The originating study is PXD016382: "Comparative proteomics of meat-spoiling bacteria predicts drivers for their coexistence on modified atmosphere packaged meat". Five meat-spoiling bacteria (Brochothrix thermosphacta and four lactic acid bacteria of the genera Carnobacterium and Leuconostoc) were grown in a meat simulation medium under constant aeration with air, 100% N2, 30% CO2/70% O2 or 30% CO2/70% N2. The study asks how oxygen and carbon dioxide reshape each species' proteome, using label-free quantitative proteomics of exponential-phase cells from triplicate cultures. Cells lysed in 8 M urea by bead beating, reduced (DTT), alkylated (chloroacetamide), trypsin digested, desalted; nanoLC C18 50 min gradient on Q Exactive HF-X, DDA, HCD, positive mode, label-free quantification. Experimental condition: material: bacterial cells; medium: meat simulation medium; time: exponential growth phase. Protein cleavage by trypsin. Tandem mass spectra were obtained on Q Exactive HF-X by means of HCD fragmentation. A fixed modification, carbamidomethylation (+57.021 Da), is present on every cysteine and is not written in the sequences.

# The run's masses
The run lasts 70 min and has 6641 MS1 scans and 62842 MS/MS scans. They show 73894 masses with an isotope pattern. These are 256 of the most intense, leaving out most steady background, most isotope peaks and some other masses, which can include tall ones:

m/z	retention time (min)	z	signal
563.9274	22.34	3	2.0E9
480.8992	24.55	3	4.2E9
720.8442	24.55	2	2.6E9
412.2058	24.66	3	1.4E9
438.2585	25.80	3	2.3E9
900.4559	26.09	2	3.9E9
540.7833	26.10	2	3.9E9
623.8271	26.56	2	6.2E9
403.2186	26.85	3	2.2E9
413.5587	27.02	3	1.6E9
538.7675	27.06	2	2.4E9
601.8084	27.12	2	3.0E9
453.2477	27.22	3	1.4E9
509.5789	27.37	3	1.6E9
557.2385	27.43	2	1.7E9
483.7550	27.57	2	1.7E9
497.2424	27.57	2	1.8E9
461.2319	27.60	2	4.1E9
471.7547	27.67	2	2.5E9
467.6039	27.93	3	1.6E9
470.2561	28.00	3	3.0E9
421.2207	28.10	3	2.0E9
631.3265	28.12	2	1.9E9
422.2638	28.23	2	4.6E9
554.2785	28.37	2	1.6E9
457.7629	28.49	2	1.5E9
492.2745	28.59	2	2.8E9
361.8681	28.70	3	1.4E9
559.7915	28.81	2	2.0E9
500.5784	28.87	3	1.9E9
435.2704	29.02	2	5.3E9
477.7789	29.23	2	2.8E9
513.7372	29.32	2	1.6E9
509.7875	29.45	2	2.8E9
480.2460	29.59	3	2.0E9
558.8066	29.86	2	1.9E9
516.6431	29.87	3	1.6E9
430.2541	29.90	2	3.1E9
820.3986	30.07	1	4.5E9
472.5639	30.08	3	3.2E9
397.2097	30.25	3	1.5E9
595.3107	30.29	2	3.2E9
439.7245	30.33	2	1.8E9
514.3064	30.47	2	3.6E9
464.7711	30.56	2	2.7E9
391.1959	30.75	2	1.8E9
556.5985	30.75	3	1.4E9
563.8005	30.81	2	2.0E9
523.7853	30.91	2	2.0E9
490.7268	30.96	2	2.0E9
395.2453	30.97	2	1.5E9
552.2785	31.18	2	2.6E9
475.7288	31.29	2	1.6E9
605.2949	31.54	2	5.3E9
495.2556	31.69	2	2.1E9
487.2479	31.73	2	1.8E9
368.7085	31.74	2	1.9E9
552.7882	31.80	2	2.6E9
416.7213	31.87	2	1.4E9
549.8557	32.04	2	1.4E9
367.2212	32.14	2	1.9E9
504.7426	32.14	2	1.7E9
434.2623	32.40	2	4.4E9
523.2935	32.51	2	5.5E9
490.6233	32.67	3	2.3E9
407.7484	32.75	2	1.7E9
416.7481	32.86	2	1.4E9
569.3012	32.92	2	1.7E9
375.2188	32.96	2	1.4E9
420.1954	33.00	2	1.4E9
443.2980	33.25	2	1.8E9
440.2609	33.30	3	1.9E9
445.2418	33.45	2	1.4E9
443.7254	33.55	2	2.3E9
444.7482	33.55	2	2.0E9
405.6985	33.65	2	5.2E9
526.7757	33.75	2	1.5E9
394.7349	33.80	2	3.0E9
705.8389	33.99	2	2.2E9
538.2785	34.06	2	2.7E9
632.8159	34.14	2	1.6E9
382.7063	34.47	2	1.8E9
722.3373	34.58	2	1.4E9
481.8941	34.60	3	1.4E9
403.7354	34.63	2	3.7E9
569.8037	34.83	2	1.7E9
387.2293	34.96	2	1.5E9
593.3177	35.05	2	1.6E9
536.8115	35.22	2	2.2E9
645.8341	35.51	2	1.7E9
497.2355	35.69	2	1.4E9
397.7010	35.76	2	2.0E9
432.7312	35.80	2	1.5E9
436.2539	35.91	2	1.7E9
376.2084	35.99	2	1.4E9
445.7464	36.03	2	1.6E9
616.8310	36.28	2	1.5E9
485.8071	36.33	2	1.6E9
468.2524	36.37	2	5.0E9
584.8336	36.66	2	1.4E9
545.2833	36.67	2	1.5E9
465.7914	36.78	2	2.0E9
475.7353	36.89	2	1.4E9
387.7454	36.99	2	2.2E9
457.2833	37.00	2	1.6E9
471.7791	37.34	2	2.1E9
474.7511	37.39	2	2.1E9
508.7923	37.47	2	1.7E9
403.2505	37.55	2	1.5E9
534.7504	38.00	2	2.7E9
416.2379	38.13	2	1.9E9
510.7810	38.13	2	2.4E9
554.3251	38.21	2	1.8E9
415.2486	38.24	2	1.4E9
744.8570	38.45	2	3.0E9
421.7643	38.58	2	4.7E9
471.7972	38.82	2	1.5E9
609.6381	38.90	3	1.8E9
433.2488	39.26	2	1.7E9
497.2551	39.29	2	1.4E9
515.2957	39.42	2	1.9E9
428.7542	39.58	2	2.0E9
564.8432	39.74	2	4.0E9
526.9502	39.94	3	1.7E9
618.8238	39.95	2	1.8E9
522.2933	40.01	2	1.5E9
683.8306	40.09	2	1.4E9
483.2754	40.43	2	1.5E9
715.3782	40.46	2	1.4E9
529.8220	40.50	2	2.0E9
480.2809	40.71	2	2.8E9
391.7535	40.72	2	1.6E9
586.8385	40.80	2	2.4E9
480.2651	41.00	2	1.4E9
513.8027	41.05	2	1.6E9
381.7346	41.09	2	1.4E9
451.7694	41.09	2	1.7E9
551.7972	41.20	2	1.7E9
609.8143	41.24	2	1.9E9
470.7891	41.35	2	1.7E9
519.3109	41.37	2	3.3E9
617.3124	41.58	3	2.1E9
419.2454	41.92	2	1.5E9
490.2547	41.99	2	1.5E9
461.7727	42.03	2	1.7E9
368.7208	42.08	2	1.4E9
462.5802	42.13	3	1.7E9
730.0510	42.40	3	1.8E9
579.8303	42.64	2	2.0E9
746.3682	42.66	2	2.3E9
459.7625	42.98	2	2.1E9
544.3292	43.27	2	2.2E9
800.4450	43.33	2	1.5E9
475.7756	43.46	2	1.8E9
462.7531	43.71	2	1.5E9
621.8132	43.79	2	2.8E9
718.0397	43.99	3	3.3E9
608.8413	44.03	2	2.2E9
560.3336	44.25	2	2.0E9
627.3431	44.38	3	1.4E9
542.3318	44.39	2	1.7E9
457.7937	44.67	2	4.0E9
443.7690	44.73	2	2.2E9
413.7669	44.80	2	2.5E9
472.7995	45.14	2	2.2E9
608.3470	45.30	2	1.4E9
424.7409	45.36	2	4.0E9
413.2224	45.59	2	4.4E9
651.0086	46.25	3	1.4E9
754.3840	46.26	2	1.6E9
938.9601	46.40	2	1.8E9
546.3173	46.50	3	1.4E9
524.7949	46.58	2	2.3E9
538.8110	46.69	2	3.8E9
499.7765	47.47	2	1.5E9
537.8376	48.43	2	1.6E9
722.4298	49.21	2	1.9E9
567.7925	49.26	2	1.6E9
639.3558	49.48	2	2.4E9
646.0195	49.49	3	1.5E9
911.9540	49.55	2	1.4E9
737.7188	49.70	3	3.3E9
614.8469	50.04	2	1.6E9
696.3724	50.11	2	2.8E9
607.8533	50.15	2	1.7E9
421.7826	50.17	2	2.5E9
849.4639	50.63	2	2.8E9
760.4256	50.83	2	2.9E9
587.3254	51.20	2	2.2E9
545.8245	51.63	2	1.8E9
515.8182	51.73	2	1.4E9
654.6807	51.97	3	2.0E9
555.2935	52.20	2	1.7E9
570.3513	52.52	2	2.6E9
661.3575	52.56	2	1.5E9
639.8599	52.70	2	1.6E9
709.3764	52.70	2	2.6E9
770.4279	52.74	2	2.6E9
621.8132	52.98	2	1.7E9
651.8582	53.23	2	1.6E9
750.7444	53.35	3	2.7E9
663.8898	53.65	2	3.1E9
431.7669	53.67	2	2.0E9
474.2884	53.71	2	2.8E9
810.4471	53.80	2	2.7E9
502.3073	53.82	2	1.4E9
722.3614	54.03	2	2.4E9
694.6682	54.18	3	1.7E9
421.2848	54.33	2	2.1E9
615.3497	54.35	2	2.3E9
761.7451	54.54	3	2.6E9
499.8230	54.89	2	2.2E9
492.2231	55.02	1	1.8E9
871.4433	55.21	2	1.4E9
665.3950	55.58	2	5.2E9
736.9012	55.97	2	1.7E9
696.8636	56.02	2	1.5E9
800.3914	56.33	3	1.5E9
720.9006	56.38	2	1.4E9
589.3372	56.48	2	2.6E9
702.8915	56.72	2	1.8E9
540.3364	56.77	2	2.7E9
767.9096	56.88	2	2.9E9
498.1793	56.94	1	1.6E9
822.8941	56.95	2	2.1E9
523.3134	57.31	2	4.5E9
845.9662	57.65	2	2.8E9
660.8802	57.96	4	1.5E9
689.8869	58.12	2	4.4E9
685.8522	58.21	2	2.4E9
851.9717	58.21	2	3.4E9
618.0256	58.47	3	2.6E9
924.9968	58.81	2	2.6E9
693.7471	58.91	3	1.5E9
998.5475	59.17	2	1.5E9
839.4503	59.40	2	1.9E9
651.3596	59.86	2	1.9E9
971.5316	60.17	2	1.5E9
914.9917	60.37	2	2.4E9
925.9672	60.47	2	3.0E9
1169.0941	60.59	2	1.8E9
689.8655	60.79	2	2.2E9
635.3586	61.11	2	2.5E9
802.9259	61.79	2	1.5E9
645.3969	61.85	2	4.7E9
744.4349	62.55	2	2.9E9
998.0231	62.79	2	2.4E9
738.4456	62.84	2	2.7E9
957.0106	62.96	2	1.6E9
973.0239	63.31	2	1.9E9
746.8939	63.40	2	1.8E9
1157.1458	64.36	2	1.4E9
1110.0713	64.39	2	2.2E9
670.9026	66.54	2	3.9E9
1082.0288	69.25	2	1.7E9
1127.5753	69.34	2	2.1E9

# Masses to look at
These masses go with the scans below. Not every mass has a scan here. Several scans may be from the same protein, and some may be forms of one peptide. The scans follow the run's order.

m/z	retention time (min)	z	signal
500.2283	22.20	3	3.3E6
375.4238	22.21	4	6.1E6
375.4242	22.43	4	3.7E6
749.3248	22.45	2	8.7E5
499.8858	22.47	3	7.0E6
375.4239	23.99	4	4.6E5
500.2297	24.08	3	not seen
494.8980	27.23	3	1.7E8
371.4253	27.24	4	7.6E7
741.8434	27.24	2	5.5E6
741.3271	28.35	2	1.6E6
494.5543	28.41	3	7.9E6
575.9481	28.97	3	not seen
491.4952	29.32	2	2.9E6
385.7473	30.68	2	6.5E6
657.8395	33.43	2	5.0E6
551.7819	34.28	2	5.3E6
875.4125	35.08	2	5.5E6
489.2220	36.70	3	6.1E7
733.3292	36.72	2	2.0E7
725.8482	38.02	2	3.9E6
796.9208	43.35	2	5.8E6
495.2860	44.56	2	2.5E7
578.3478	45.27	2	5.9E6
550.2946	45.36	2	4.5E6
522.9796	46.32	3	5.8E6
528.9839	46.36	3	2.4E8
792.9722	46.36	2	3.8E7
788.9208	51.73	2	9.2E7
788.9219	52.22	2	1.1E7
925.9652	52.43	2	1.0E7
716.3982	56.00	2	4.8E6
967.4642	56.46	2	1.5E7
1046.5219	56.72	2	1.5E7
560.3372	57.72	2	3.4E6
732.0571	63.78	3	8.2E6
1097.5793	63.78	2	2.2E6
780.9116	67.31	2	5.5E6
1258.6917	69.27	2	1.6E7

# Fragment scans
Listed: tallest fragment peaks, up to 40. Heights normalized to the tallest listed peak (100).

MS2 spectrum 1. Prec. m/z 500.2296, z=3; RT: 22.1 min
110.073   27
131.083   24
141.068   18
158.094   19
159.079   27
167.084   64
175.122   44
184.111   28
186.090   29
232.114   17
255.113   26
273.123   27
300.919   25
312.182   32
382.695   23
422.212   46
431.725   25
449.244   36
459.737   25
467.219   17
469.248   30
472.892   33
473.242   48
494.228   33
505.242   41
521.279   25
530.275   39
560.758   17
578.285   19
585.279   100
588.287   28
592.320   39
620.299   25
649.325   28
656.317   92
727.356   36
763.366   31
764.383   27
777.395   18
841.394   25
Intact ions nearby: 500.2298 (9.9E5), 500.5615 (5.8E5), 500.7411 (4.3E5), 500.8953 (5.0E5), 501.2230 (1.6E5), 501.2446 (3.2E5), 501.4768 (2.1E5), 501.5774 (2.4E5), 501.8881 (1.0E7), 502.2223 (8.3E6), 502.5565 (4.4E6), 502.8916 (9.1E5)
Proposed peptide: QMTEM[+15.9949]VNAEHHR
Probability: 99%
Also possible: none close
Fragment ions:
- 473.242: y8-CH4SO++
- 175.122: y1+
- 505.242: y8++
- 449.244: y3+
- 494.228: precursor-H2O+++
- 312.182: y2+
- 763.366: y6+
- 588.287: y10-CH4SO++
- 649.325: y5+
- 110.073: imm(H)
- 431.725: y7++
- 620.299: y10++
- 158.094: y1-NH3+
- 578.285: y4+
- 560.758: y9-H2O++
- 232.114: a2+

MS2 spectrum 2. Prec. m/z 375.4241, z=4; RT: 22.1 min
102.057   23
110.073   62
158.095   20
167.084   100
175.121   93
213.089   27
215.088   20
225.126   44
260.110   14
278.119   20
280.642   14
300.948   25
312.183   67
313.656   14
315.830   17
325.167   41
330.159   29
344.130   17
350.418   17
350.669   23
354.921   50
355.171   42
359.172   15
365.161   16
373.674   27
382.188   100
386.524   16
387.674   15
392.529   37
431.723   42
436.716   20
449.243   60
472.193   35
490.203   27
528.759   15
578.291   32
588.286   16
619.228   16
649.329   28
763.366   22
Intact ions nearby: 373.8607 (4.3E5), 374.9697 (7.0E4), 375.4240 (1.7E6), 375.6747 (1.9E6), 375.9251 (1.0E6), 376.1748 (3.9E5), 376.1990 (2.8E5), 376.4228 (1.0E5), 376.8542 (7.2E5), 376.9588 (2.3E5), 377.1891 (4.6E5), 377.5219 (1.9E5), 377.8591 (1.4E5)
The same neutral mass as scan 1, at another charge and at about the same time. Shared peaks include scan 1's y1+, y2+, y3+, y4+, y5+, y6+ and y7++.
Proposed peptide: QMTEM[+15.9949]VNAEHHR
Probability: 98%
Also possible: none close
Fragment ions:
- 382.188: y6++
- 175.121: y1+
- 312.183: y2+
- 110.073: imm(H)
- 449.243: y3+
- 225.126: y3++
- 431.723: y7++
- 325.167: y5++
- 472.193: b4-H2O+
- 578.291: y4+
- 649.329: y5+
- 373.674: y6-NH3++
- 490.203: b4+
- 102.057: imm(E)
- 763.366: y6+
- 158.095: y1-NH3+
- 344.130: b3-NH3+
- 619.228: b5-H2O+
- 280.642: y4-H2O++
- 260.110: b2+

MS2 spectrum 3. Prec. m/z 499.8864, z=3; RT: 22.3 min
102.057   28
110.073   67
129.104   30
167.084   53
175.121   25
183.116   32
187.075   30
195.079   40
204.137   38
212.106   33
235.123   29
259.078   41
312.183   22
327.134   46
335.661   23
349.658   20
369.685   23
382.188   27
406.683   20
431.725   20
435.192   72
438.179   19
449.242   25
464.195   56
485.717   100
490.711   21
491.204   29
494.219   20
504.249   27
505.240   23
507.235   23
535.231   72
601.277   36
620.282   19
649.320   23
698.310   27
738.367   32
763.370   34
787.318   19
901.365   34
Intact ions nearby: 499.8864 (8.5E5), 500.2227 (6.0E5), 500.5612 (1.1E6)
Relative to scan 1, this peptide measures about 1.03 Da lighter. Recurring here: scan 1's y1+, y2+, y3+, y5+, y6+, y7++ and y8++.
Proposed peptide: [-17.0265]-QM[+15.9949]TEM[+15.9949]VNAEHHR
Probability: 99%
Also possible: none close
Fragment ions:
- 110.073: imm(H)
- 259.078: b2+
- 195.079: b2-CH4SO+
- 763.370: y6+
- 102.057: imm(E)
- 382.188: y6++
- 175.121: y1+
- 449.242: y3+
- 649.320: y5+
- 505.240: y8++
- 312.183: y2+
- 431.725: y7++
- 620.282: y10++

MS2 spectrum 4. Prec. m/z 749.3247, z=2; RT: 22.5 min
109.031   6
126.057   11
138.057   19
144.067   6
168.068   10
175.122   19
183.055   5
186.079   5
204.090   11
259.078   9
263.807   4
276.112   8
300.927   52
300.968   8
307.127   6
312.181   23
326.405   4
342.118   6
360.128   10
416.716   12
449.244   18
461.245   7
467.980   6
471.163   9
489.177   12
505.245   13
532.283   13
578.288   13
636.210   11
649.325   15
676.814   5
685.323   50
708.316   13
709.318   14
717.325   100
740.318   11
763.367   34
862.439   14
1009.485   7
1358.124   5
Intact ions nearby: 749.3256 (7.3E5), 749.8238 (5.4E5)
The same neutral mass as scan 3, in a different charge state and at about the same time. Shared peaks include scan 3's b2+, y1+, y2+, y3+, y5+, y6+ and y8++.
Proposed peptide: [-17.0265]-QM[+15.9949]TEM[+15.9949]VNAEHHR
Probability: 99%
Also possible: none close
Fragment ions:
- 717.325: precursor-CH4SO++
- 763.367: y6+
- 312.181: y2+
- 175.122: y1+
- 449.244: y3+
- 649.325: y5+
- 862.439: y7+
- 578.288: y4+
- 505.245: y8++
- 489.177: b4+
- 636.210: b5+
- 740.318: precursor-H2O++
- 360.128: b3+
- 471.163: b4-H2O+
- 259.078: b2+
- 1009.485: y8+
- 342.118: b3-H2O+

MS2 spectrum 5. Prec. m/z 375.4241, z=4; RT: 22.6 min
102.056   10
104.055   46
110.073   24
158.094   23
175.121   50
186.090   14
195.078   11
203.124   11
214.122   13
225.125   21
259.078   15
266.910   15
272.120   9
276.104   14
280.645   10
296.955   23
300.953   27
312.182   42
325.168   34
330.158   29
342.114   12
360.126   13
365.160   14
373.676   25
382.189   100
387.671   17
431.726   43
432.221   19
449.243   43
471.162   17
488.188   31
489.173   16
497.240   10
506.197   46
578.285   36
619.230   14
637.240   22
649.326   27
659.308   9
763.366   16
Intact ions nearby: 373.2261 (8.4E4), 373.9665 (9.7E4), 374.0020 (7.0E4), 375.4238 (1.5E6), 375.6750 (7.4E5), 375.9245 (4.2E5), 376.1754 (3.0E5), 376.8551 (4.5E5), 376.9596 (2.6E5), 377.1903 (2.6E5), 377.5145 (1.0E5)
Same precursor as scan 2 and at about the same time. A modification may sit on another residue here, which would move the fragments between the two sites. Shared peaks include scan 2's y3+, y3++, y4+, y5+, y5++, y6+, y6++ and y7++.
Proposed peptide: QM[+15.9949]TEMVNAEHHR
Probability: 99%
Also possible: none close
Fragment ions:
- 382.189: y6++
- 175.121: y1+
- 506.197: b4+
- 104.055: imm(M)
- 431.726: y7++
- 449.243: y3+
- 312.182: y2+
- 578.285: y4+
- 325.168: y5++
- 488.188: b4-H2O+
- 649.326: y5+
- 373.676: y6-NH3++
- 110.073: imm(H)
- 158.094: y1-NH3+
- 637.240: b5+
- 225.125: y3++
- 432.221: y3-NH3+
- 763.366: y6+
- 489.173: b4-NH3+
- 259.078: b2-NH3+
- 186.090: int NA
- 619.230: b5-H2O+
- 276.104: b2+
- 360.126: b3-NH3+
- 214.122: int VN
- 280.645: y4-H2O++
- 102.056: imm(E)
- 497.240: y8++

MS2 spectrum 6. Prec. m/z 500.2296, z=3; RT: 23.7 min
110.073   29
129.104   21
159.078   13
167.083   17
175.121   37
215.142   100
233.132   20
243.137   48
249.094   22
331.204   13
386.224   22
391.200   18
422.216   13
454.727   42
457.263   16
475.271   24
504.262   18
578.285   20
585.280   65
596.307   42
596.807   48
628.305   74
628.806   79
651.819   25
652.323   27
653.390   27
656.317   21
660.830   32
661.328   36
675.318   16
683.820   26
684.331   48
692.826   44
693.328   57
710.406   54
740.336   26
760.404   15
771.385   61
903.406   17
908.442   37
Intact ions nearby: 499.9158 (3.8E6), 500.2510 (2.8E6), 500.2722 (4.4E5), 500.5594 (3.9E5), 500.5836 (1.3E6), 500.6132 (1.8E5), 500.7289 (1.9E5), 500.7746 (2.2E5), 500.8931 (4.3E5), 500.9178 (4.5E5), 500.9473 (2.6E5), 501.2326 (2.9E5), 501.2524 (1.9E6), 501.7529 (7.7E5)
Proposed peptide: QMTEM[+15.9949]VNAEHHR
Probability: 45%
Also possible: QM[+15.9949]TEMVNAEHHR 15%
Fragment ions for the leading candidate:
- 175.121: y1+
- 110.073: imm(H)
- 578.285: y4+

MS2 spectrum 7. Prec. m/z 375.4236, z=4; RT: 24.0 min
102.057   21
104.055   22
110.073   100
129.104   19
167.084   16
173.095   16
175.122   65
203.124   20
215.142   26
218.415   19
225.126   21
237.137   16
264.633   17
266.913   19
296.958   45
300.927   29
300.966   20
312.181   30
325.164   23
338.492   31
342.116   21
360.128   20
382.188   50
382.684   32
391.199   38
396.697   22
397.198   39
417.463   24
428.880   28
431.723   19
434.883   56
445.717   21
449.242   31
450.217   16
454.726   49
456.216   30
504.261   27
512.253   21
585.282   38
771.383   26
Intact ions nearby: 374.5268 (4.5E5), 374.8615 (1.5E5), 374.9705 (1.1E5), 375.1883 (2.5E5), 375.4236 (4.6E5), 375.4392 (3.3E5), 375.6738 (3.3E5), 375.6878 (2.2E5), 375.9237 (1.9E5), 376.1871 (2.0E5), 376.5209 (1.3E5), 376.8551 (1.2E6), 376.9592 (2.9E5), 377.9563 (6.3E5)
Same neutral mass as scan 1, in a different charge state, but 2 min later. A modification may sit on another residue here, which would move the fragments between the two sites. Shared peaks include scan 1's y1+, y2+, y3+ and y7++.
Proposed peptide: QM[+15.9949]TEMVNAEHHR
Probability: 55%
Also possible: QMTEM[+15.9949]VNAEHHR 45%
Fragment ions for the leading candidate:
- 110.073: imm(H)
- 175.122: y1+
- 382.188: y6++
- 449.242: y3+
- 312.181: y2+
- 325.164: y5++
- 104.055: imm(M)
- 102.057: imm(E)
- 225.126: y3++
- 360.128: b3-NH3+
- 431.723: y7++

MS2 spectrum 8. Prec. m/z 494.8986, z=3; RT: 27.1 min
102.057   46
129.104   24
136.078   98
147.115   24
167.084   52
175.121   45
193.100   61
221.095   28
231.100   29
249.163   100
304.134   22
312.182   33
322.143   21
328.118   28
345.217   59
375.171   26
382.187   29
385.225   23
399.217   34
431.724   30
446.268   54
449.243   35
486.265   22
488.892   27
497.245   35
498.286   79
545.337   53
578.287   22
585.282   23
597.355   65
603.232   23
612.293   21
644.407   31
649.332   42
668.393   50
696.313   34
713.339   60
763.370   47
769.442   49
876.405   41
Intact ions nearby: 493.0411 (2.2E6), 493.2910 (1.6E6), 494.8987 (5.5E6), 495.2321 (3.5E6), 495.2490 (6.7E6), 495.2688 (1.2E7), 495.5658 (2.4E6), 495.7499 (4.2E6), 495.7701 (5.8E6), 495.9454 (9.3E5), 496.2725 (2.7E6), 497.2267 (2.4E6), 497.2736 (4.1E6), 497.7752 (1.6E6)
Compared with scan 1, the neutral mass is about 15.99 Da lighter. Shared peaks include that scan's y1+, y2+, y3+, y4+, y5+, y6+ and y7++. Shifted by that mass, divided by the ion's charge: scan 1's y8++ to 497.245, y10++ to 612.293.
Proposed peptide: QMTEMVNAEHHR
Probability: 99%
Also possible: none close
Fragment ions:
- 763.370: y6+
- 102.057: imm(E)
- 175.121: y1+
- 649.332: y5+
- 449.243: y3+
- 497.245: y8++
- 312.182: y2+
- 431.724: y7++
- 382.187: y6++
- 488.892: precursor-H2O+++
- 603.232: b5-H2O+
- 578.287: y4+
- 612.293: y10++

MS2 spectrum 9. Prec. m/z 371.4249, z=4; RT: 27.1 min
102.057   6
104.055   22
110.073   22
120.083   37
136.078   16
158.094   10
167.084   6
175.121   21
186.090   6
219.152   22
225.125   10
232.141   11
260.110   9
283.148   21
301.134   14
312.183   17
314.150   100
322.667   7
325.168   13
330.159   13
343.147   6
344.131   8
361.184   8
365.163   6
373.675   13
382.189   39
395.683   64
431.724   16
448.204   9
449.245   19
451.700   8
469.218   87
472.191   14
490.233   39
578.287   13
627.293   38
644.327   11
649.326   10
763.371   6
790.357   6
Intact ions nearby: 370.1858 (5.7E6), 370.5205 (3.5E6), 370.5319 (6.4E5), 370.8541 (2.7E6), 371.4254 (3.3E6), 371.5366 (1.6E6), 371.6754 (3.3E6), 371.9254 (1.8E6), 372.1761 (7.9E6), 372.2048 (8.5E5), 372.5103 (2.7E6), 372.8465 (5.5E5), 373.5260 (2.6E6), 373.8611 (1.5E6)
Same neutral mass as scan 8, at another charge and at about the same time. The peaks in common include that scan's y1+, y2+, y3+, y4+, y5+, y6+, y6++ and y7++.
Proposed peptide: QMTEMVNAEHHR
Probability: 99%
Also possible: none close
Fragment ions:
- 382.189: y6++
- 110.073: imm(H)
- 104.055: imm(M)
- 175.121: y1+
- 449.245: y3+
- 312.183: y2+
- 431.724: y7++
- 472.191: b4-H2O+
- 578.287: y4+
- 325.168: y5++
- 373.675: y6-NH3++
- 158.094: y1-NH3+
- 649.326: y5+
- 225.125: y3++
- 260.110: b2+
- 344.131: b3-NH3+
- 102.057: imm(E)
- 763.371: y6+
- 343.147: b3-H2O+

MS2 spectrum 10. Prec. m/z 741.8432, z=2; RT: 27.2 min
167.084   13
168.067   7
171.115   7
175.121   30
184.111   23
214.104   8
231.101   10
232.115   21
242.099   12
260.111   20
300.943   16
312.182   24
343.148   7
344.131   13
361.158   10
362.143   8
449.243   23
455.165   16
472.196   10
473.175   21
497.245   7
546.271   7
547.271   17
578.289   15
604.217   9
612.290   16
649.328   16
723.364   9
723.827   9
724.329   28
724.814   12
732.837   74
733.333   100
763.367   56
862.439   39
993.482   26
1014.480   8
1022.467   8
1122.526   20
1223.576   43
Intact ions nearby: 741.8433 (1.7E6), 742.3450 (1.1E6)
The same neutral mass as scan 9, at another charge and at about the same time. Recurring here: scan 9's b2+, y1+, y2+, y3+, y4+, y5+ and y6+.
Proposed peptide: QMTEMVNAEHHR
Probability: 99%
Also possible: none close
Fragment ions:
- 733.333: precursor-NH3++
- 732.837: precursor-H2O++
- 763.367: y6+
- 1223.576: y10+
- 862.439: y7+
- 175.121: y1+
- 993.482: y8+
- 312.182: y2+
- 449.243: y3+
- 473.175: b4-NH3+
- 232.115: a2+
- 1122.526: y9+
- 260.111: b2+
- 649.328: y5+
- 612.290: y10++
- 578.289: y4+
- 344.131: b3-NH3+
- 242.099: b2-H2O+
- 361.158: b3+
- 472.196: b4-H2O+
- 231.101: int TE
- 604.217: b5-NH3+
- 362.143: int MTE
- 497.245: y8++
- 343.148: b3-H2O+

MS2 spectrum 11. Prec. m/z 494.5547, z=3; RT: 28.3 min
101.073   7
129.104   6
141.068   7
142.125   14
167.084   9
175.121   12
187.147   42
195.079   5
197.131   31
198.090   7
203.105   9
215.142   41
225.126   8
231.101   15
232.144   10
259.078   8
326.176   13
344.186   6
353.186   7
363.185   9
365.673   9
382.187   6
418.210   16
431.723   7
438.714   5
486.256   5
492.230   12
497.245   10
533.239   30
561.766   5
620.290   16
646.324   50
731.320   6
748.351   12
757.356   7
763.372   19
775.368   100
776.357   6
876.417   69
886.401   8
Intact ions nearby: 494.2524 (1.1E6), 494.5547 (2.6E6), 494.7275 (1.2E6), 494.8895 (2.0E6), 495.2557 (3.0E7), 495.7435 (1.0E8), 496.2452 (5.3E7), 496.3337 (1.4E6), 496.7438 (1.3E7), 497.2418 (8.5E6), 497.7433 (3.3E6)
Against scan 4, this peptide measures about 15.99 Da lighter. Shared peaks include that scan's b2+, y1+ and y6+. Moved by the same mass, divided by the ion's charge: scan 4's y8++ to 497.245.
Proposed peptide: [-17.0265]-QM[+15.9949]TEMVNAEHHR
Probability: 85%
Also possible: none close
Fragment ions:
- 763.372: y6+
- 175.121: y1+
- 497.245: y8++
- 259.078: b2+
- 225.126: y3++
- 431.723: y7++
- 101.073: imm(Q)
- 382.187: y6++
- 195.079: b2-CH4SO+
- 561.766: y9++

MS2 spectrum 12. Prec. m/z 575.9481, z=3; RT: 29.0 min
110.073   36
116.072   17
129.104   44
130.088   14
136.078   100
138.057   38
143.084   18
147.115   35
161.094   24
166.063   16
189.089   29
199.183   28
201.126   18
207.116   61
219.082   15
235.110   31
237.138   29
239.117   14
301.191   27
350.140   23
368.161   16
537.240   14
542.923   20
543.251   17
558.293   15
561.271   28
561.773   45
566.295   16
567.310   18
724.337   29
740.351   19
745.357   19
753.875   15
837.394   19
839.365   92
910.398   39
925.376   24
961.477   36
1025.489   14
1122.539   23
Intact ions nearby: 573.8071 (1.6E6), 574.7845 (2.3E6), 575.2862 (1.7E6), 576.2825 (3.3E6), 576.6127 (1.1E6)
Proposed peptide: VHTEHPGEVMNYGQK
Probability: 90%
Also possible: none close
Fragment ions:
- 136.078: imm(Y)
- 561.773: y10++
- 129.104: y1-H2O+
- 110.073: imm(H)
- 147.115: y1+
- 237.138: b2+
- 1122.539: y10+
- 542.923: y14+++
- 745.357: y13++
- 740.351: y6+
- 368.161: int HTE
- 130.088: y1-NH3+
- 1025.489: y9+

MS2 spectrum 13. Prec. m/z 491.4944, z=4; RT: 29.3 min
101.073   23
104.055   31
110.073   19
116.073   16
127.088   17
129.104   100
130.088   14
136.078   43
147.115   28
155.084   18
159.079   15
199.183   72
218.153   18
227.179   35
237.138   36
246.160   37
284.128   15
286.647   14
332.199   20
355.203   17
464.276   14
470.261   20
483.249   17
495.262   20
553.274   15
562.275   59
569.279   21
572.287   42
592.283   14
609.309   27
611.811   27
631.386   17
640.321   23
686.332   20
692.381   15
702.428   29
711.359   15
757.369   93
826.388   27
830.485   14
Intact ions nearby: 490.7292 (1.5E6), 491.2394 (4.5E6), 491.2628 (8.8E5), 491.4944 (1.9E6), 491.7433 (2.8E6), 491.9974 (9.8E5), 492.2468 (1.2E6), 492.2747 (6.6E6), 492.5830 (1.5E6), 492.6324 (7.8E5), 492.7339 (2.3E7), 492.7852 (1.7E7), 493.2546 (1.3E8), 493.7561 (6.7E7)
Proposed peptide: VHVHTEHPGEVMNYGQK isolated at M+1
Probability: 90%
Also possible: none close
Fragment ions:
- 129.104: y1-H2O+
- 562.275: b10++
- 136.078: imm(Y)
- 237.138: b2+
- 104.055: imm(M)
- 147.115: y1+
- 609.309: y5+
- 611.811: b11++
- 101.073: imm(Q)
- 332.199: y3+
- 495.262: y4+
- 110.073: imm(H)
- 284.128: int PGE
- 553.274: b10-H2O++
- 592.283: y5-NH3+
- 130.088: y1-NH3+

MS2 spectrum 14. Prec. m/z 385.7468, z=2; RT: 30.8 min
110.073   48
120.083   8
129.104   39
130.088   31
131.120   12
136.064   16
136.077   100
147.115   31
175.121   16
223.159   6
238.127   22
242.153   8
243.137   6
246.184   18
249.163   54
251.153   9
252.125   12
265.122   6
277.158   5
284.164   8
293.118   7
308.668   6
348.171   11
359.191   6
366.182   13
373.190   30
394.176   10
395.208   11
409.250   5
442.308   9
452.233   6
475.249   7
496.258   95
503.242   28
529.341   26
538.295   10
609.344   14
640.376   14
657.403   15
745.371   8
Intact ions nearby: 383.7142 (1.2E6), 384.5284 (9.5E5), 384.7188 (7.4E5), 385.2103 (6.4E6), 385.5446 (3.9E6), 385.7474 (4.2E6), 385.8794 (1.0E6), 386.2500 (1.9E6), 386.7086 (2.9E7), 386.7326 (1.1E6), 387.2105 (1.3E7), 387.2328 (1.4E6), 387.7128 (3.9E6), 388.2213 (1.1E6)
Proposed peptide: IQSPVVK
Probability: 99%
Also possible: none close
Fragment ions:
- 129.104: y1-H2O+
- 147.115: y1+
- 130.088: y1-NH3+
- 529.341: y5+
- 246.184: y2+
- 657.403: y6+
- 640.376: y6-NH3+
- 442.308: y4+
- 242.153: b2+

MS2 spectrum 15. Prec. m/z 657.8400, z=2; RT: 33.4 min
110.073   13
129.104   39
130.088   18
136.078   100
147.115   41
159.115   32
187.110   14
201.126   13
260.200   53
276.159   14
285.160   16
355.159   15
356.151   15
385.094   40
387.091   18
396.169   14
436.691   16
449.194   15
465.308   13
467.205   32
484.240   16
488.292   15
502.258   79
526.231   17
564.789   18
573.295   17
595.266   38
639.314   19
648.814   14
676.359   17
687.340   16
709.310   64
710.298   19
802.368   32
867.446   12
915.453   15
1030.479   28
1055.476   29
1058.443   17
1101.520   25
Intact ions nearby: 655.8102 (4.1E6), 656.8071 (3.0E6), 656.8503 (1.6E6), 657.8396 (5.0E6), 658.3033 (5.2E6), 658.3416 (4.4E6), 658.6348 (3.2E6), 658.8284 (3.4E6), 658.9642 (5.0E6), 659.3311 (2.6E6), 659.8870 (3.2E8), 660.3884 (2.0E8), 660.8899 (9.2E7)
Proposed peptide: SVSN[+0.9840]HIATEDIK
Probability: 80%
Also possible: none close
Fragment ions:
- 260.200: y2+
- 147.115: y1+
- 129.104: y1-H2O+
- 159.115: a2+
- 1055.476: b10+
- 639.314: b6+
- 564.789: y10++
- 130.088: y1-NH3+
- 526.231: b5+
- 676.359: y6+
- 187.110: b2+
- 110.073: imm(H)

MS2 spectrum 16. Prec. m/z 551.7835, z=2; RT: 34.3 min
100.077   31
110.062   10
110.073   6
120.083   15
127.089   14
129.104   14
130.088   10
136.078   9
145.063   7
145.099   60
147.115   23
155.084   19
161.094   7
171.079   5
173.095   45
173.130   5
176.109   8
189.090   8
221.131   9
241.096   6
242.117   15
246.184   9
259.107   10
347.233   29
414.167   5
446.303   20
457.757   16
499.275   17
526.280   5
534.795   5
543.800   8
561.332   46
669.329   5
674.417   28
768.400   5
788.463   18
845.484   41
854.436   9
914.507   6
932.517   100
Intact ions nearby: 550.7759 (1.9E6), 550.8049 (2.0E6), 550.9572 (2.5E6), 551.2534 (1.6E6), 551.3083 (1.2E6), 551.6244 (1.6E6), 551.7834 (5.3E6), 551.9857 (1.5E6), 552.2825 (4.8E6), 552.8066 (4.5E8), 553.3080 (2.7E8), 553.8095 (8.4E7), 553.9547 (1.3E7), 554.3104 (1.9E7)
Proposed peptide: FTSGVETAYK
Probability: 50%
Also possible: none close
Fragment ions:
- 147.115: y1+
- 120.083: imm(F)
- 130.088: y1-NH3+
- 854.436: y8+
- 221.131: a2+
- 136.078: imm(Y)

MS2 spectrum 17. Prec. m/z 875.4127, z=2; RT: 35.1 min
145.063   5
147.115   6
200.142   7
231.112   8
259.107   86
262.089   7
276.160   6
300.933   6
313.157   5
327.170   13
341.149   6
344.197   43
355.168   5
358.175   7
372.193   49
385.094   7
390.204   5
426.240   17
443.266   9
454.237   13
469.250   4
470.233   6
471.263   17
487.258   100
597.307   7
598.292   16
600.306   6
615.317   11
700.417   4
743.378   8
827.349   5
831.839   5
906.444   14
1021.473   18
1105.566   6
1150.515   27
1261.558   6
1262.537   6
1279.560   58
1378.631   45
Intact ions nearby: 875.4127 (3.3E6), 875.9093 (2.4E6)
Proposed peptide: SGNIVEEDYQQPNEK
Probability: 99%
Also possible: none close
Fragment ions:
- 487.258: y4+
- 259.107: b3+
- 1279.560: y10+
- 372.193: b4+
- 1378.631: y11+
- 344.197: a4+
- 1150.515: y9+
- 1021.473: y8+
- 471.263: b5+
- 598.292: y5-NH3+
- 906.444: y7+
- 454.237: b5-NH3+
- 615.317: y5+
- 443.266: a5+
- 743.378: y6+
- 231.112: a3+
- 597.307: y5-H2O+
- 1262.537: y10-NH3+
- 1261.558: y10-H2O+
- 600.306: b6+
- 341.149: int PNE
- 470.233: y4-NH3+
- 276.160: y2+
- 147.115: y1+
- 145.063: b2+
- 827.349: b8-NH3+
- 390.204: y3+
- 355.168: b4-NH3+
- 469.250: y4-H2O+

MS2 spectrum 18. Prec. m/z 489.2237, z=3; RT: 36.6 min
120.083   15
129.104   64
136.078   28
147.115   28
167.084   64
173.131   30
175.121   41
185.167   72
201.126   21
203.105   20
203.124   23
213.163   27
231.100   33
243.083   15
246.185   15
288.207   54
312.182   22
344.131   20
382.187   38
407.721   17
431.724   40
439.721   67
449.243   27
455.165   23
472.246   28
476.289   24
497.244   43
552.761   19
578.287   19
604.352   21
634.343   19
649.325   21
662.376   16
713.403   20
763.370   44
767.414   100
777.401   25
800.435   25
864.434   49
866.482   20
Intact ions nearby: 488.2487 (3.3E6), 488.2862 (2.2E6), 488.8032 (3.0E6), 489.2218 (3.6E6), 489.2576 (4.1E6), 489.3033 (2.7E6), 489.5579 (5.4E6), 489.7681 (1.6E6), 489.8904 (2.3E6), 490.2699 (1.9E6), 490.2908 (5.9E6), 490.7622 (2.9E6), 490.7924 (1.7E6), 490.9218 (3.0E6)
Against scan 11, this peptide measures about 15.99 Da lighter. Shared peaks include scan 11's y1+, y6+, y6++, y7++ and y8++. Moved by the same mass: scan 11's b2+ to 243.083.
Proposed peptide: [-17.0265]-QMTEMVNAEHHR
Probability: 99%
Also possible: none close
Fragment ions:
- 763.370: y6+
- 497.244: y8++
- 175.121: y1+
- 431.724: y7++
- 382.187: y6++
- 449.243: y3+
- 455.165: b4-H2O+
- 312.182: y2+
- 649.325: y5+
- 344.131: b3+
- 578.287: y4+
- 552.761: y9-H2O++
- 243.083: b2+

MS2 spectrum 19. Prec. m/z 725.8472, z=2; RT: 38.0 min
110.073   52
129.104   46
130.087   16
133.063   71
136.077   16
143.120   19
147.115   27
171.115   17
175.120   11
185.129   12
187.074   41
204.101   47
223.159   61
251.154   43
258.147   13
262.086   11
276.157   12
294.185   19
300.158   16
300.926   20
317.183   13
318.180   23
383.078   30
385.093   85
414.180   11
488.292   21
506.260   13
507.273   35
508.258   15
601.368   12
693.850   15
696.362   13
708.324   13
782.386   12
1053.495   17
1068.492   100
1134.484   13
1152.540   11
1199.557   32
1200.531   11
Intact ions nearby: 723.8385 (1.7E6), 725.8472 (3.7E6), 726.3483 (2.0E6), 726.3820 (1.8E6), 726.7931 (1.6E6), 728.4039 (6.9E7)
Proposed peptide: AVNSSTSDSVGELAN
Probability: 80%
Also possible: none close
Fragment ions:
- 133.063: y1+
- 204.101: y2+
- 187.074: y2-NH3+
- 143.120: a2+
- 171.115: b2+
- 300.158: y3-NH3+
- 317.183: y3+

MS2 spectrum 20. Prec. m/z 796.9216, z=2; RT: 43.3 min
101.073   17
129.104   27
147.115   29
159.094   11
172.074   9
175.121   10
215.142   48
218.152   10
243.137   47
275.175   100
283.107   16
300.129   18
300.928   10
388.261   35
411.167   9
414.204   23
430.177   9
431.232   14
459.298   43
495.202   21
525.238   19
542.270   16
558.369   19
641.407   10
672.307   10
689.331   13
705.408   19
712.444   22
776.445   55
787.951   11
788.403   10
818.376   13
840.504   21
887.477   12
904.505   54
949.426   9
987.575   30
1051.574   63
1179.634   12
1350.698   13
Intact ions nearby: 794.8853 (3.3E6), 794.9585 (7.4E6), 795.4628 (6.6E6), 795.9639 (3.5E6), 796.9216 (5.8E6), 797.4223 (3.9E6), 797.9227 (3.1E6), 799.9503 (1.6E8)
Proposed peptide: LEGNQFQAM[+15.9949]VAIGAK
Probability: 99%
Also possible: none close
Fragment ions:
- 275.175: y3+
- 1051.574: y10+
- 776.445: y8+
- 904.505: y9+
- 215.142: a2+
- 243.137: b2+
- 459.298: y5+
- 388.261: y4+
- 987.575: y10-CH4SO+
- 147.115: y1+
- 129.104: y1-H2O+
- 414.204: b4+
- 712.444: y8-CH4SO+
- 840.504: y9-CH4SO+
- 558.369: y6+
- 705.408: y7+
- 525.238: b5-NH3+
- 101.073: imm(Q)
- 542.270: b5+
- 1350.698: y13+
- 689.331: b6+
- 887.477: y9-NH3+
- 1179.634: y11+
- 218.152: y2+
- 641.407: y7-CH4SO+
- 788.403: precursor-NH3++
- 672.307: b6-NH3+
- 172.074: int GN

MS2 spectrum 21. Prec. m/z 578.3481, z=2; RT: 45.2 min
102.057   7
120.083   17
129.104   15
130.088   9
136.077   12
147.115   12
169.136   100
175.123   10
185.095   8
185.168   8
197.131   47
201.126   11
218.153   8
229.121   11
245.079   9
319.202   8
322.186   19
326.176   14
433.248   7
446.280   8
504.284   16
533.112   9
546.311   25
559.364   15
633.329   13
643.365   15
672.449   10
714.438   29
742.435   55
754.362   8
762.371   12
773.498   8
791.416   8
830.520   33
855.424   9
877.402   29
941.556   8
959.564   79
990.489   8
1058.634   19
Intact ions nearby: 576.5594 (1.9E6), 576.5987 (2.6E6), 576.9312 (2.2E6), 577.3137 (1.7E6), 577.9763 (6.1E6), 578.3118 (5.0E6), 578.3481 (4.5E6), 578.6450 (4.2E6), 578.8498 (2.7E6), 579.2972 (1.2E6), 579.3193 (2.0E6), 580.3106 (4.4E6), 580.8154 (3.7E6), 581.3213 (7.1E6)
Proposed peptide: PVEGTILTVAR
Probability: 99%
Also possible: none close
Fragment ions:
- 169.136: a2+
- 959.564: y9+
- 197.131: b2+
- 830.520: y8+
- 1058.634: y10+
- 559.364: y5+
- 326.176: b3+
- 201.126: int TV
- 229.121: int VE
- 672.449: y6+
- 175.123: y1+
- 446.280: y4+
- 773.498: y7+
- 941.556: y9-H2O+
- 102.057: imm(E)

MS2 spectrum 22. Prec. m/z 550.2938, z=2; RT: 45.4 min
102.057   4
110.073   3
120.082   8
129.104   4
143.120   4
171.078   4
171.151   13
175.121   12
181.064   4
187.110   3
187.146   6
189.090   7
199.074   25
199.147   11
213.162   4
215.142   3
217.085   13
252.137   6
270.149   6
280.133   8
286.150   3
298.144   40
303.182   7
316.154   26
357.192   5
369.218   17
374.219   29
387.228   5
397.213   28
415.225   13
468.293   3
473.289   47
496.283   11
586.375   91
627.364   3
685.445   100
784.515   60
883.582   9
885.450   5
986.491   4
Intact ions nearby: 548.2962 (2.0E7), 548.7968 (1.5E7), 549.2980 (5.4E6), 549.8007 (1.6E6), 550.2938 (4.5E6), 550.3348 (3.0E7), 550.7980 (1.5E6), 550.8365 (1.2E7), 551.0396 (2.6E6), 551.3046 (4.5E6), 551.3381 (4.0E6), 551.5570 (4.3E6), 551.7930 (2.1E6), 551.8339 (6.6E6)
Proposed peptide: LTEEGYFLK
Probability: 90%
Also possible: none close
Fragment ions:
- 120.082: imm(F)
- 187.146: a2+
- 885.450: y7+
- 986.491: y8+
- 215.142: b2+

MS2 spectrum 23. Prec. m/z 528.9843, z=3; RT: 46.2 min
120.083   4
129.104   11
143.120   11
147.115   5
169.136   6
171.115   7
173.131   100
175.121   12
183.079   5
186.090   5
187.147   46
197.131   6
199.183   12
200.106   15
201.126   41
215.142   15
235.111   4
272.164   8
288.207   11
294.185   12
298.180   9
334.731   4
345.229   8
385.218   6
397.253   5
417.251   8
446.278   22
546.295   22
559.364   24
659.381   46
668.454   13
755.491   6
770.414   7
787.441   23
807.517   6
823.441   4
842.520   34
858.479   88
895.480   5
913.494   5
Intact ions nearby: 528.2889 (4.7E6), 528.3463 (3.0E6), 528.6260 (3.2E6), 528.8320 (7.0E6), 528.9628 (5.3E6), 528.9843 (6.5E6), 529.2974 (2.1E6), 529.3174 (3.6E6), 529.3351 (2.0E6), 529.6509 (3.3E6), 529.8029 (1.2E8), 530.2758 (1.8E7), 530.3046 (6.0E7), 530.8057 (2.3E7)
Compared with scan 21, the neutral mass is about 429.25 Da heavier. The peaks in common include that scan's y1+, y4+ and y5+.
Proposed peptide: AVMKPVEGTILTVAR
Probability: 90%
Also possible: none close
Fragment ions:
- 559.364: y5+
- 446.278: y4+
- 175.121: y1+
- 143.120: a2+
- 345.229: y3+
- 171.115: b2+
- 755.491: y7-H2O+
- 895.480: b9-H2O+
- 913.494: b9+

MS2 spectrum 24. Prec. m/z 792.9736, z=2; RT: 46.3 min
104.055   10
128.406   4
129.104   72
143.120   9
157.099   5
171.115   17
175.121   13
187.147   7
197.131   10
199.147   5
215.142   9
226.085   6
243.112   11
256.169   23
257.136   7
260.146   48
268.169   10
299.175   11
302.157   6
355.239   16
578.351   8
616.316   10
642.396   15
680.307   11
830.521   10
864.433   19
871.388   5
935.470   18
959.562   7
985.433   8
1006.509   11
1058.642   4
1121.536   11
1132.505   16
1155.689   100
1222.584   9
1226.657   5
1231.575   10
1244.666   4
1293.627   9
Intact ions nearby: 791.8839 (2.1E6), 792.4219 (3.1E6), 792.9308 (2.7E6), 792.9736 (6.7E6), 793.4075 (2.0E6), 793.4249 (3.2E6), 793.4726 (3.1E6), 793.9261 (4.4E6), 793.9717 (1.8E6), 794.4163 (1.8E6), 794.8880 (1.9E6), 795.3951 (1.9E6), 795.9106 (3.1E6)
Against scan 21, the neutral mass is about 429.25 Da heavier. The peaks in common include scan 21's y1+, y8+, y9+ and y10+.
Proposed peptide: AVMKPVEGTILTVAR
Probability: 90%
Also possible: none close
Fragment ions:
- 1155.689: y11+
- 171.115: b2+
- 642.396: y12++
- 175.121: y1+
- 104.055: imm(M)
- 830.521: y8+
- 143.120: a2+
- 578.351: y11++
- 959.562: y9+
- 302.157: b3+
- 1058.642: y10+

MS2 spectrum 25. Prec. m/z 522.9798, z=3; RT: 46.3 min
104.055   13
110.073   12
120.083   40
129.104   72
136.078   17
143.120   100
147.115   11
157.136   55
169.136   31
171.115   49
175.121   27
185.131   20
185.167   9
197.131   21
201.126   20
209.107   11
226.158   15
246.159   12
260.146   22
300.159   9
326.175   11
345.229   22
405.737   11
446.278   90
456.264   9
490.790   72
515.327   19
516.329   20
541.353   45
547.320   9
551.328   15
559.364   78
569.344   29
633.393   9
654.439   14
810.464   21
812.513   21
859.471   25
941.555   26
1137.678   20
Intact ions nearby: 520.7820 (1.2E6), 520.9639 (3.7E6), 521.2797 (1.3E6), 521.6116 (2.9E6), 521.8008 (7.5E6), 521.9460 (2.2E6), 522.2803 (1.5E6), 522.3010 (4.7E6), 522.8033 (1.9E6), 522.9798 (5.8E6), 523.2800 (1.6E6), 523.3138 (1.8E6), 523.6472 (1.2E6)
Proposed peptide: AVMKPVEGT[-18.0106]ILTVAR
Probability: 35%
Also possible: AVMKPVEGTILT[-18.0106]VAR 5%
Fragment ions for the leading candidate:
- 143.120: a2+
- 446.278: y4+
- 559.364: y5+
- 171.115: b2+
- 541.353: y5-H2O+
- 169.136: int PV-CO
- 569.344: y11++
- 175.121: y1+
- 941.555: y9+
- 260.146: int MK
- 345.229: y3+
- 812.513: y8+
- 197.131: int PV
- 1137.678: y11+
- 201.126: int TV
- 226.158: int KP
- 654.439: y6-H2O+
- 104.055: imm(M)
- 246.159: y2+
- 326.175: int PVE
- 633.393: y12++

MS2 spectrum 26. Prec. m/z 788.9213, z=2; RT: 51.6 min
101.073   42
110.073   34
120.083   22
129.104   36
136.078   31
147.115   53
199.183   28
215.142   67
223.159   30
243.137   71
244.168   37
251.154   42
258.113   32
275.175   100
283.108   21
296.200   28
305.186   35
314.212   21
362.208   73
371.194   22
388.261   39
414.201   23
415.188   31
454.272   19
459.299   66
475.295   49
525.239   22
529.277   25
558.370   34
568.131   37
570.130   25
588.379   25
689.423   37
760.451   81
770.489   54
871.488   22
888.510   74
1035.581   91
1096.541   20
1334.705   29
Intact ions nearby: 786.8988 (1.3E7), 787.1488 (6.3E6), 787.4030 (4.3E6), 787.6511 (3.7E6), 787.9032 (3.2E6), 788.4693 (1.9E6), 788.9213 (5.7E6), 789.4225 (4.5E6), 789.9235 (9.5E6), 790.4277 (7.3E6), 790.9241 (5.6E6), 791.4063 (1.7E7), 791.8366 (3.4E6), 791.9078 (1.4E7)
Compared with scan 20, this peptide measures about 16.00 Da lighter. Recurring here: scan 20's b2+, b4+, y1+, y3+, y4+, y5+ and y6+. Moved by the same mass: that scan's y8+ to 760.451, y9+ to 888.510, y10+ to 1035.581, y13+ to 1334.705.
Proposed peptide: LEGNQFQAMVAIGAK
Probability: 99%
Also possible: none close
Fragment ions:
- 275.175: y3+
- 1035.581: y10+
- 760.451: y8+
- 888.510: y9+
- 243.137: b2+
- 215.142: a2+
- 459.299: y5+
- 147.115: y1+
- 101.073: imm(Q)
- 388.261: y4+
- 129.104: y1-H2O+
- 558.370: y6+
- 1334.705: y13+
- 414.201: b4+
- 525.239: b5-NH3+
- 120.083: imm(F)
- 871.488: y9-NH3+

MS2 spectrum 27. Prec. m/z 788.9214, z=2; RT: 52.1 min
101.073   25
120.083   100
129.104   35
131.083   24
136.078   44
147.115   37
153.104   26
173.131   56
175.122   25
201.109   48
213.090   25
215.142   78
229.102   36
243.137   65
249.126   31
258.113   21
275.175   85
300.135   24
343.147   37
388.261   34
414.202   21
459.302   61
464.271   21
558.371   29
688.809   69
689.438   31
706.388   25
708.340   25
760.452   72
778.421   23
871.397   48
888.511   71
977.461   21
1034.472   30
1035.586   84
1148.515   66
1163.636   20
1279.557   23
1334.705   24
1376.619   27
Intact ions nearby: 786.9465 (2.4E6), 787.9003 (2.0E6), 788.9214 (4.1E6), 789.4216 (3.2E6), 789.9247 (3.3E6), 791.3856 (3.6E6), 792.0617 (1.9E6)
The same precursor as scan 26. Recurring here: scan 26's y3+, y4+, y5+, y6+, y8+, y9+, y10+ and y13+.
Proposed peptide: LEGNQFQAMVAIGAK
Probability: 99%
Also possible: none close
Fragment ions:
- 120.083: imm(F)
- 275.175: y3+
- 1035.586: y10+
- 215.142: a2+
- 760.452: y8+
- 888.511: y9+
- 243.137: b2+
- 459.302: y5+
- 871.397: b8-NH3+
- 147.115: y1+
- 129.104: y1-H2O+
- 388.261: y4+
- 558.371: y6+
- 101.073: imm(Q)
- 1334.705: y13+
- 300.135: int GNQ
- 414.202: b4+
- 1163.636: y11+

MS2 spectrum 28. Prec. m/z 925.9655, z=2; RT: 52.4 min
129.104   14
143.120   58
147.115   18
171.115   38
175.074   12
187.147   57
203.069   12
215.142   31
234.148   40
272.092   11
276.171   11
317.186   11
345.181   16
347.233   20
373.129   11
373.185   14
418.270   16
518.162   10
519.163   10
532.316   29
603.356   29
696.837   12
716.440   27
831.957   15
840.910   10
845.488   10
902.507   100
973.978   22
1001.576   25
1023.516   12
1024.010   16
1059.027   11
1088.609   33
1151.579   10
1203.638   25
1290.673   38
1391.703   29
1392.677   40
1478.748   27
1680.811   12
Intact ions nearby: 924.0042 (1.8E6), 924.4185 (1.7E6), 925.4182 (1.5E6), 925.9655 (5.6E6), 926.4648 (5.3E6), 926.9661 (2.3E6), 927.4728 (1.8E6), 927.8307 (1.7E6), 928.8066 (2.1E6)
Proposed peptide: AVN[+0.9840]SSTSDSVGELANALSK
Probability: 98%
Also possible: none close
Fragment ions:
- 902.507: y9+
- 143.120: a2+
- 234.148: y2+
- 171.115: b2+
- 1290.673: y13+
- 1088.609: y11+
- 603.356: y6+
- 532.316: y5+
- 1478.748: y15+
- 716.440: y7+
- 1203.638: y12+
- 1001.576: y10+
- 347.233: y3+
- 147.115: y1+
- 418.270: y4+
- 129.104: y1-H2O+
- 1680.811: y17+
- 175.074: int SS
- 203.069: int N[+0.9840]S
- 845.488: y8+
- 840.910: y17++

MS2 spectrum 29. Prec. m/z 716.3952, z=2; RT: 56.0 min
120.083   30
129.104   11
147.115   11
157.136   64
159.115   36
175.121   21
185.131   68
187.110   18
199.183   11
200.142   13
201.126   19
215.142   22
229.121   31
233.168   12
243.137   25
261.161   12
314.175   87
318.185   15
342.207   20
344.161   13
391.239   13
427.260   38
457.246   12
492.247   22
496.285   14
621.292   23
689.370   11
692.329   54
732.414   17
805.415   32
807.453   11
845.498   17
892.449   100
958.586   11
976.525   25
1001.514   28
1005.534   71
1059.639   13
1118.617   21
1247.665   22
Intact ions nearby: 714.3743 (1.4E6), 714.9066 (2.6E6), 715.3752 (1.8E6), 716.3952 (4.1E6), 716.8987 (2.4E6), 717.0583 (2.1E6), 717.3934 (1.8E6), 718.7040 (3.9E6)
Proposed peptide: AIEILSLAESTER
Probability: 99%
Also possible: none close
Fragment ions:
- 892.449: y8+
- 314.175: b3+
- 1005.534: y9+
- 185.131: b2+
- 157.136: a2+
- 692.329: y6+
- 427.260: b4+
- 805.415: y7+
- 243.137: int IE
- 621.292: y5+
- 215.142: int IE-CO
- 492.247: y4+
- 1247.665: y11+
- 1118.617: y10+
- 175.121: y1+
- 201.126: int LS

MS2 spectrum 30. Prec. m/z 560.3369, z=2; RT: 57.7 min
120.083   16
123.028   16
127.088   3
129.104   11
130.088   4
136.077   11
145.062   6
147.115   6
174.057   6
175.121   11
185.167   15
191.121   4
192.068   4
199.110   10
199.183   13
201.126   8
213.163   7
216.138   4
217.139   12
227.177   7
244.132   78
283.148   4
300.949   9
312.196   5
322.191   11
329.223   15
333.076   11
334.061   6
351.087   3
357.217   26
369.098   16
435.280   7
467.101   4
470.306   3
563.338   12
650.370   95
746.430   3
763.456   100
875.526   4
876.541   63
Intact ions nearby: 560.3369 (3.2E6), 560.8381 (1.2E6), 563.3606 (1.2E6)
Proposed peptide: SGVILSQLFR
Probability: 90%
Also possible: SGVILSQIFR 5%
Fragment ions for the leading candidate:
- 763.456: y6+
- 650.370: y5+
- 244.132: b3+
- 876.541: y7+
- 357.217: b4+
- 120.083: imm(F)
- 329.223: a4+
- 185.167: int VI-CO
- 199.183: int IL-CO
- 563.338: y4+
- 322.191: y2+
- 175.121: y1+
- 201.126: int LS
- 435.280: y3+
- 227.177: int IL
- 213.163: int VI
- 145.062: b2+
- 216.138: a3+
- 470.306: b5+
- 746.430: y6-NH3+

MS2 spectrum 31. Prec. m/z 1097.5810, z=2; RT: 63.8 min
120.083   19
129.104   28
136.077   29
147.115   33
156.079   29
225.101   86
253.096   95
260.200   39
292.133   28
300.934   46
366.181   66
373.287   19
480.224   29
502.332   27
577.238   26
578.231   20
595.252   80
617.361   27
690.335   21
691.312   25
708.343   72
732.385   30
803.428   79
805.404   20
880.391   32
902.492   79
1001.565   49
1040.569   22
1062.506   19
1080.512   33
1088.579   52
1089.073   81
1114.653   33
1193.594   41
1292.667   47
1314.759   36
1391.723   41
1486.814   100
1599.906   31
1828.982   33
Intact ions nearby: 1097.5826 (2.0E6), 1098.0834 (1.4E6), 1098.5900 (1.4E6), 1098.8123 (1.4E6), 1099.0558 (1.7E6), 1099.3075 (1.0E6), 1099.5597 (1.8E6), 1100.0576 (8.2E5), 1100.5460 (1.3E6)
Proposed peptide: N[+0.9840]HLNDIGDSLLVVADDEIIK
Probability: 98%
Also possible: none close
Fragment ions:
- 1486.814: y14+
- 253.096: b2+
- 225.101: a2+
- 1089.073: precursor-NH3++
- 595.252: b5+
- 902.492: y8+
- 803.428: y7+
- 708.343: b6+
- 366.181: b3+
- 1088.579: precursor-H2O++
- 1001.565: y9+
- 1292.667: b12+
- 1391.723: b13+
- 1193.594: b11+
- 260.200: y2+
- 1314.759: y12+
- 1114.653: y10+
- 147.115: y1+
- 1080.512: b10+
- 1828.982: y17+
- 880.391: b8+
- 1599.906: y15+
- 732.385: y6+
- 480.224: b4+
- 129.104: y1-H2O+
- 617.361: y5+
- 502.332: y4+
- 577.238: b5-H2O+
- 691.312: b6-NH3+
- 690.335: b6-H2O+
- 578.231: b5-NH3+
- 373.287: y3+
- 1062.506: b10-H2O+

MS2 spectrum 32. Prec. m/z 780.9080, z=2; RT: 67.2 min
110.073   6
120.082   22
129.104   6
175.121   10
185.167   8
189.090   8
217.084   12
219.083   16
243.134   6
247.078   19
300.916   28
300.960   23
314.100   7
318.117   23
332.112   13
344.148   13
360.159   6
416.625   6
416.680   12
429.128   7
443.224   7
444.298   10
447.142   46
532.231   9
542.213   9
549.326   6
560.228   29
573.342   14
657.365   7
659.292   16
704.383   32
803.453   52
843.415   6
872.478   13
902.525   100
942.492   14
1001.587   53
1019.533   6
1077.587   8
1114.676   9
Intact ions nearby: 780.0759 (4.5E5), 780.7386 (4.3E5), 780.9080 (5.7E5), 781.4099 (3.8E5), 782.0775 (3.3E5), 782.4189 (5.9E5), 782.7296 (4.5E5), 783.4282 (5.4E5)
Proposed peptide: DTDDLVVVMEAVVR
Probability: 99%
Also possible: none close
Fragment ions:
- 902.525: y8+
- 1001.587: y9+
- 803.453: y7+
- 447.142: b4+
- 704.383: y6+
- 560.228: b5+
- 659.292: b6+
- 573.342: y5+
- 344.148: int DDL
- 332.112: b3+
- 217.084: b2+
- 175.121: y1+
- 444.298: y4+
- 532.231: a5+
- 1114.676: y10+
- 542.213: b5-H2O+
- 189.090: a2+
- 314.100: b3-H2O+
- 429.128: b4-H2O+
- 549.326: y10-NH3++

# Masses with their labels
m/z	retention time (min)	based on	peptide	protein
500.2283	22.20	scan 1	QMTEM[+15.9949]VNAEHHR	DAK2 domain-containing protein (A0AAW9K3M9)
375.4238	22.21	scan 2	QMTEM[+15.9949]VNAEHHR	DAK2 domain-containing protein (A0AAW9K3M9)
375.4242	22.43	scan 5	QM[+15.9949]TEMVNAEHHR	DAK2 domain-containing protein (A0AAW9K3M9)
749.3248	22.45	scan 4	[-17.0265]-QM[+15.9949]TEM[+15.9949]VNAEHHR	DAK2 domain-containing protein (A0AAW9K3M9)
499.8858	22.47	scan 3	[-17.0265]-QM[+15.9949]TEM[+15.9949]VNAEHHR	DAK2 domain-containing protein (A0AAW9K3M9)
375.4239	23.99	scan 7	QM[+15.9949]TEMVNAEHHR (site uncertain)	DAK2 domain-containing protein (A0AAW9K3M9)
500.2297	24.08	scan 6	QMTEM[+15.9949]VNAEHHR (only a guess)	DAK2 domain-containing protein (A0AAW9K3M9), if the peptide is right
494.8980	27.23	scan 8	QMTEMVNAEHHR	DAK2 domain-containing protein (A0AAW9K3M9)
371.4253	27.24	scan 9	QMTEMVNAEHHR	DAK2 domain-containing protein (A0AAW9K3M9)
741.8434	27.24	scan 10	QMTEMVNAEHHR	DAK2 domain-containing protein (A0AAW9K3M9)
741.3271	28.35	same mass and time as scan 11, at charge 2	[-17.0265]-QM[+15.9949]TEMVNAEHHR	DAK2 domain-containing protein (A0AAW9K3M9)
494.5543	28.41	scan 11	[-17.0265]-QM[+15.9949]TEMVNAEHHR	DAK2 domain-containing protein (A0AAW9K3M9)
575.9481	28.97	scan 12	VHTEHPGEVMNYGQK	DAK2 domain-containing protein (A0AAW9K3M9)
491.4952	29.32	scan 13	VHVHTEHPGEVMNYGQK isolated at M+1	DAK2 domain-containing protein (A0AAW9K3M9)
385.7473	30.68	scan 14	IQSPVVK	LysR family transcriptional regulator (A0AAW9JV67)
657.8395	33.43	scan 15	SVSN[+0.9840]HIATEDIK (uncertain)	DAK2 domain-containing protein (A0AAW9K3M9), if the peptide is right
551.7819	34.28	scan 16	FTSGVETAYK (only a guess)	DAK2 domain-containing protein (A0AAW9K3M9), if the peptide is right
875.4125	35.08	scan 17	SGNIVEEDYQQPNEK	DAK2 domain-containing protein (A0AAW9K3M9)
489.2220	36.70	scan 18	[-17.0265]-QMTEMVNAEHHR	DAK2 domain-containing protein (A0AAW9K3M9)
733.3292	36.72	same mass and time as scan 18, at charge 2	[-17.0265]-QMTEMVNAEHHR	DAK2 domain-containing protein (A0AAW9K3M9)
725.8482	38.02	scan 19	AVNSSTSDSVGELAN (uncertain)	DAK2 domain-containing protein (A0AAW9K3M9), if the peptide is right
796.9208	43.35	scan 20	LEGNQFQAM[+15.9949]VAIGAK	DAK2 domain-containing protein (A0AAW9K3M9)
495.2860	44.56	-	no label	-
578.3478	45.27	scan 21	PVEGTILTVAR	DAK2 domain-containing protein (A0AAW9K3M9)
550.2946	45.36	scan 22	LTEEGYFLK	LysR family transcriptional regulator (A0AAW9JV67)
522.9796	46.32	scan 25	AVMKPVEGT[-18.0106]ILTVAR (only a guess)	DAK2 domain-containing protein (A0AAW9K3M9), if the peptide is right
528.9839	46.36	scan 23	AVMKPVEGTILTVAR	DAK2 domain-containing protein (A0AAW9K3M9)
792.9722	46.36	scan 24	AVMKPVEGTILTVAR	DAK2 domain-containing protein (A0AAW9K3M9)
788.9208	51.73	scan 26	LEGNQFQAMVAIGAK	DAK2 domain-containing protein (A0AAW9K3M9)
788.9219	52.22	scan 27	LEGNQFQAMVAIGAK	DAK2 domain-containing protein (A0AAW9K3M9)
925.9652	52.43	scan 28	AVN[+0.9840]SSTSDSVGELANALSK	DAK2 domain-containing protein (A0AAW9K3M9)
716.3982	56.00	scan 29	AIEILSLAESTER	LysR family transcriptional regulator (A0AAW9JV67)
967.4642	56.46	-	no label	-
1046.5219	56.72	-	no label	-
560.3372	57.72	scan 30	SGVILSQLFR	DAK2 domain-containing protein (A0AAW9K3M9)
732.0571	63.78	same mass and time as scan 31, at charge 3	N[+0.9840]HLNDIGDSLLVVADDEIIK	DAK2 domain-containing protein (A0AAW9K3M9)
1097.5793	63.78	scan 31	N[+0.9840]HLNDIGDSLLVVADDEIIK	DAK2 domain-containing protein (A0AAW9K3M9)
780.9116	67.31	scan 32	DTDDLVVVMEAVVR	DAK2 domain-containing protein (A0AAW9K3M9)
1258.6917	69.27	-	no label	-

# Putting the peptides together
- Scans 1, 2, 3, 4, 5, 7, 8, 9, 10, 11, 12, 13, 17, 18, 20, 21, 23, 24, 26, 27, 28, 30, 31 and 32: 11 peptides of DAK2 domain-containing protein (RAK27_17205, A0AAW9K3M9). These scans cover residues 6-20, 56-74, 84-93, 124-138, 150-163, 204-230 and 270-306 of its 555 residues. Scans 6, 15, 16, 19 and 25 may belong here too.
- Scans 14, 22 and 29: 3 peptides of LysR family transcriptional regulator (RAK27_17315, A0AAW9JV67). These scans cover residues 57-65, 68-80 and 276-282 of its 294 residues.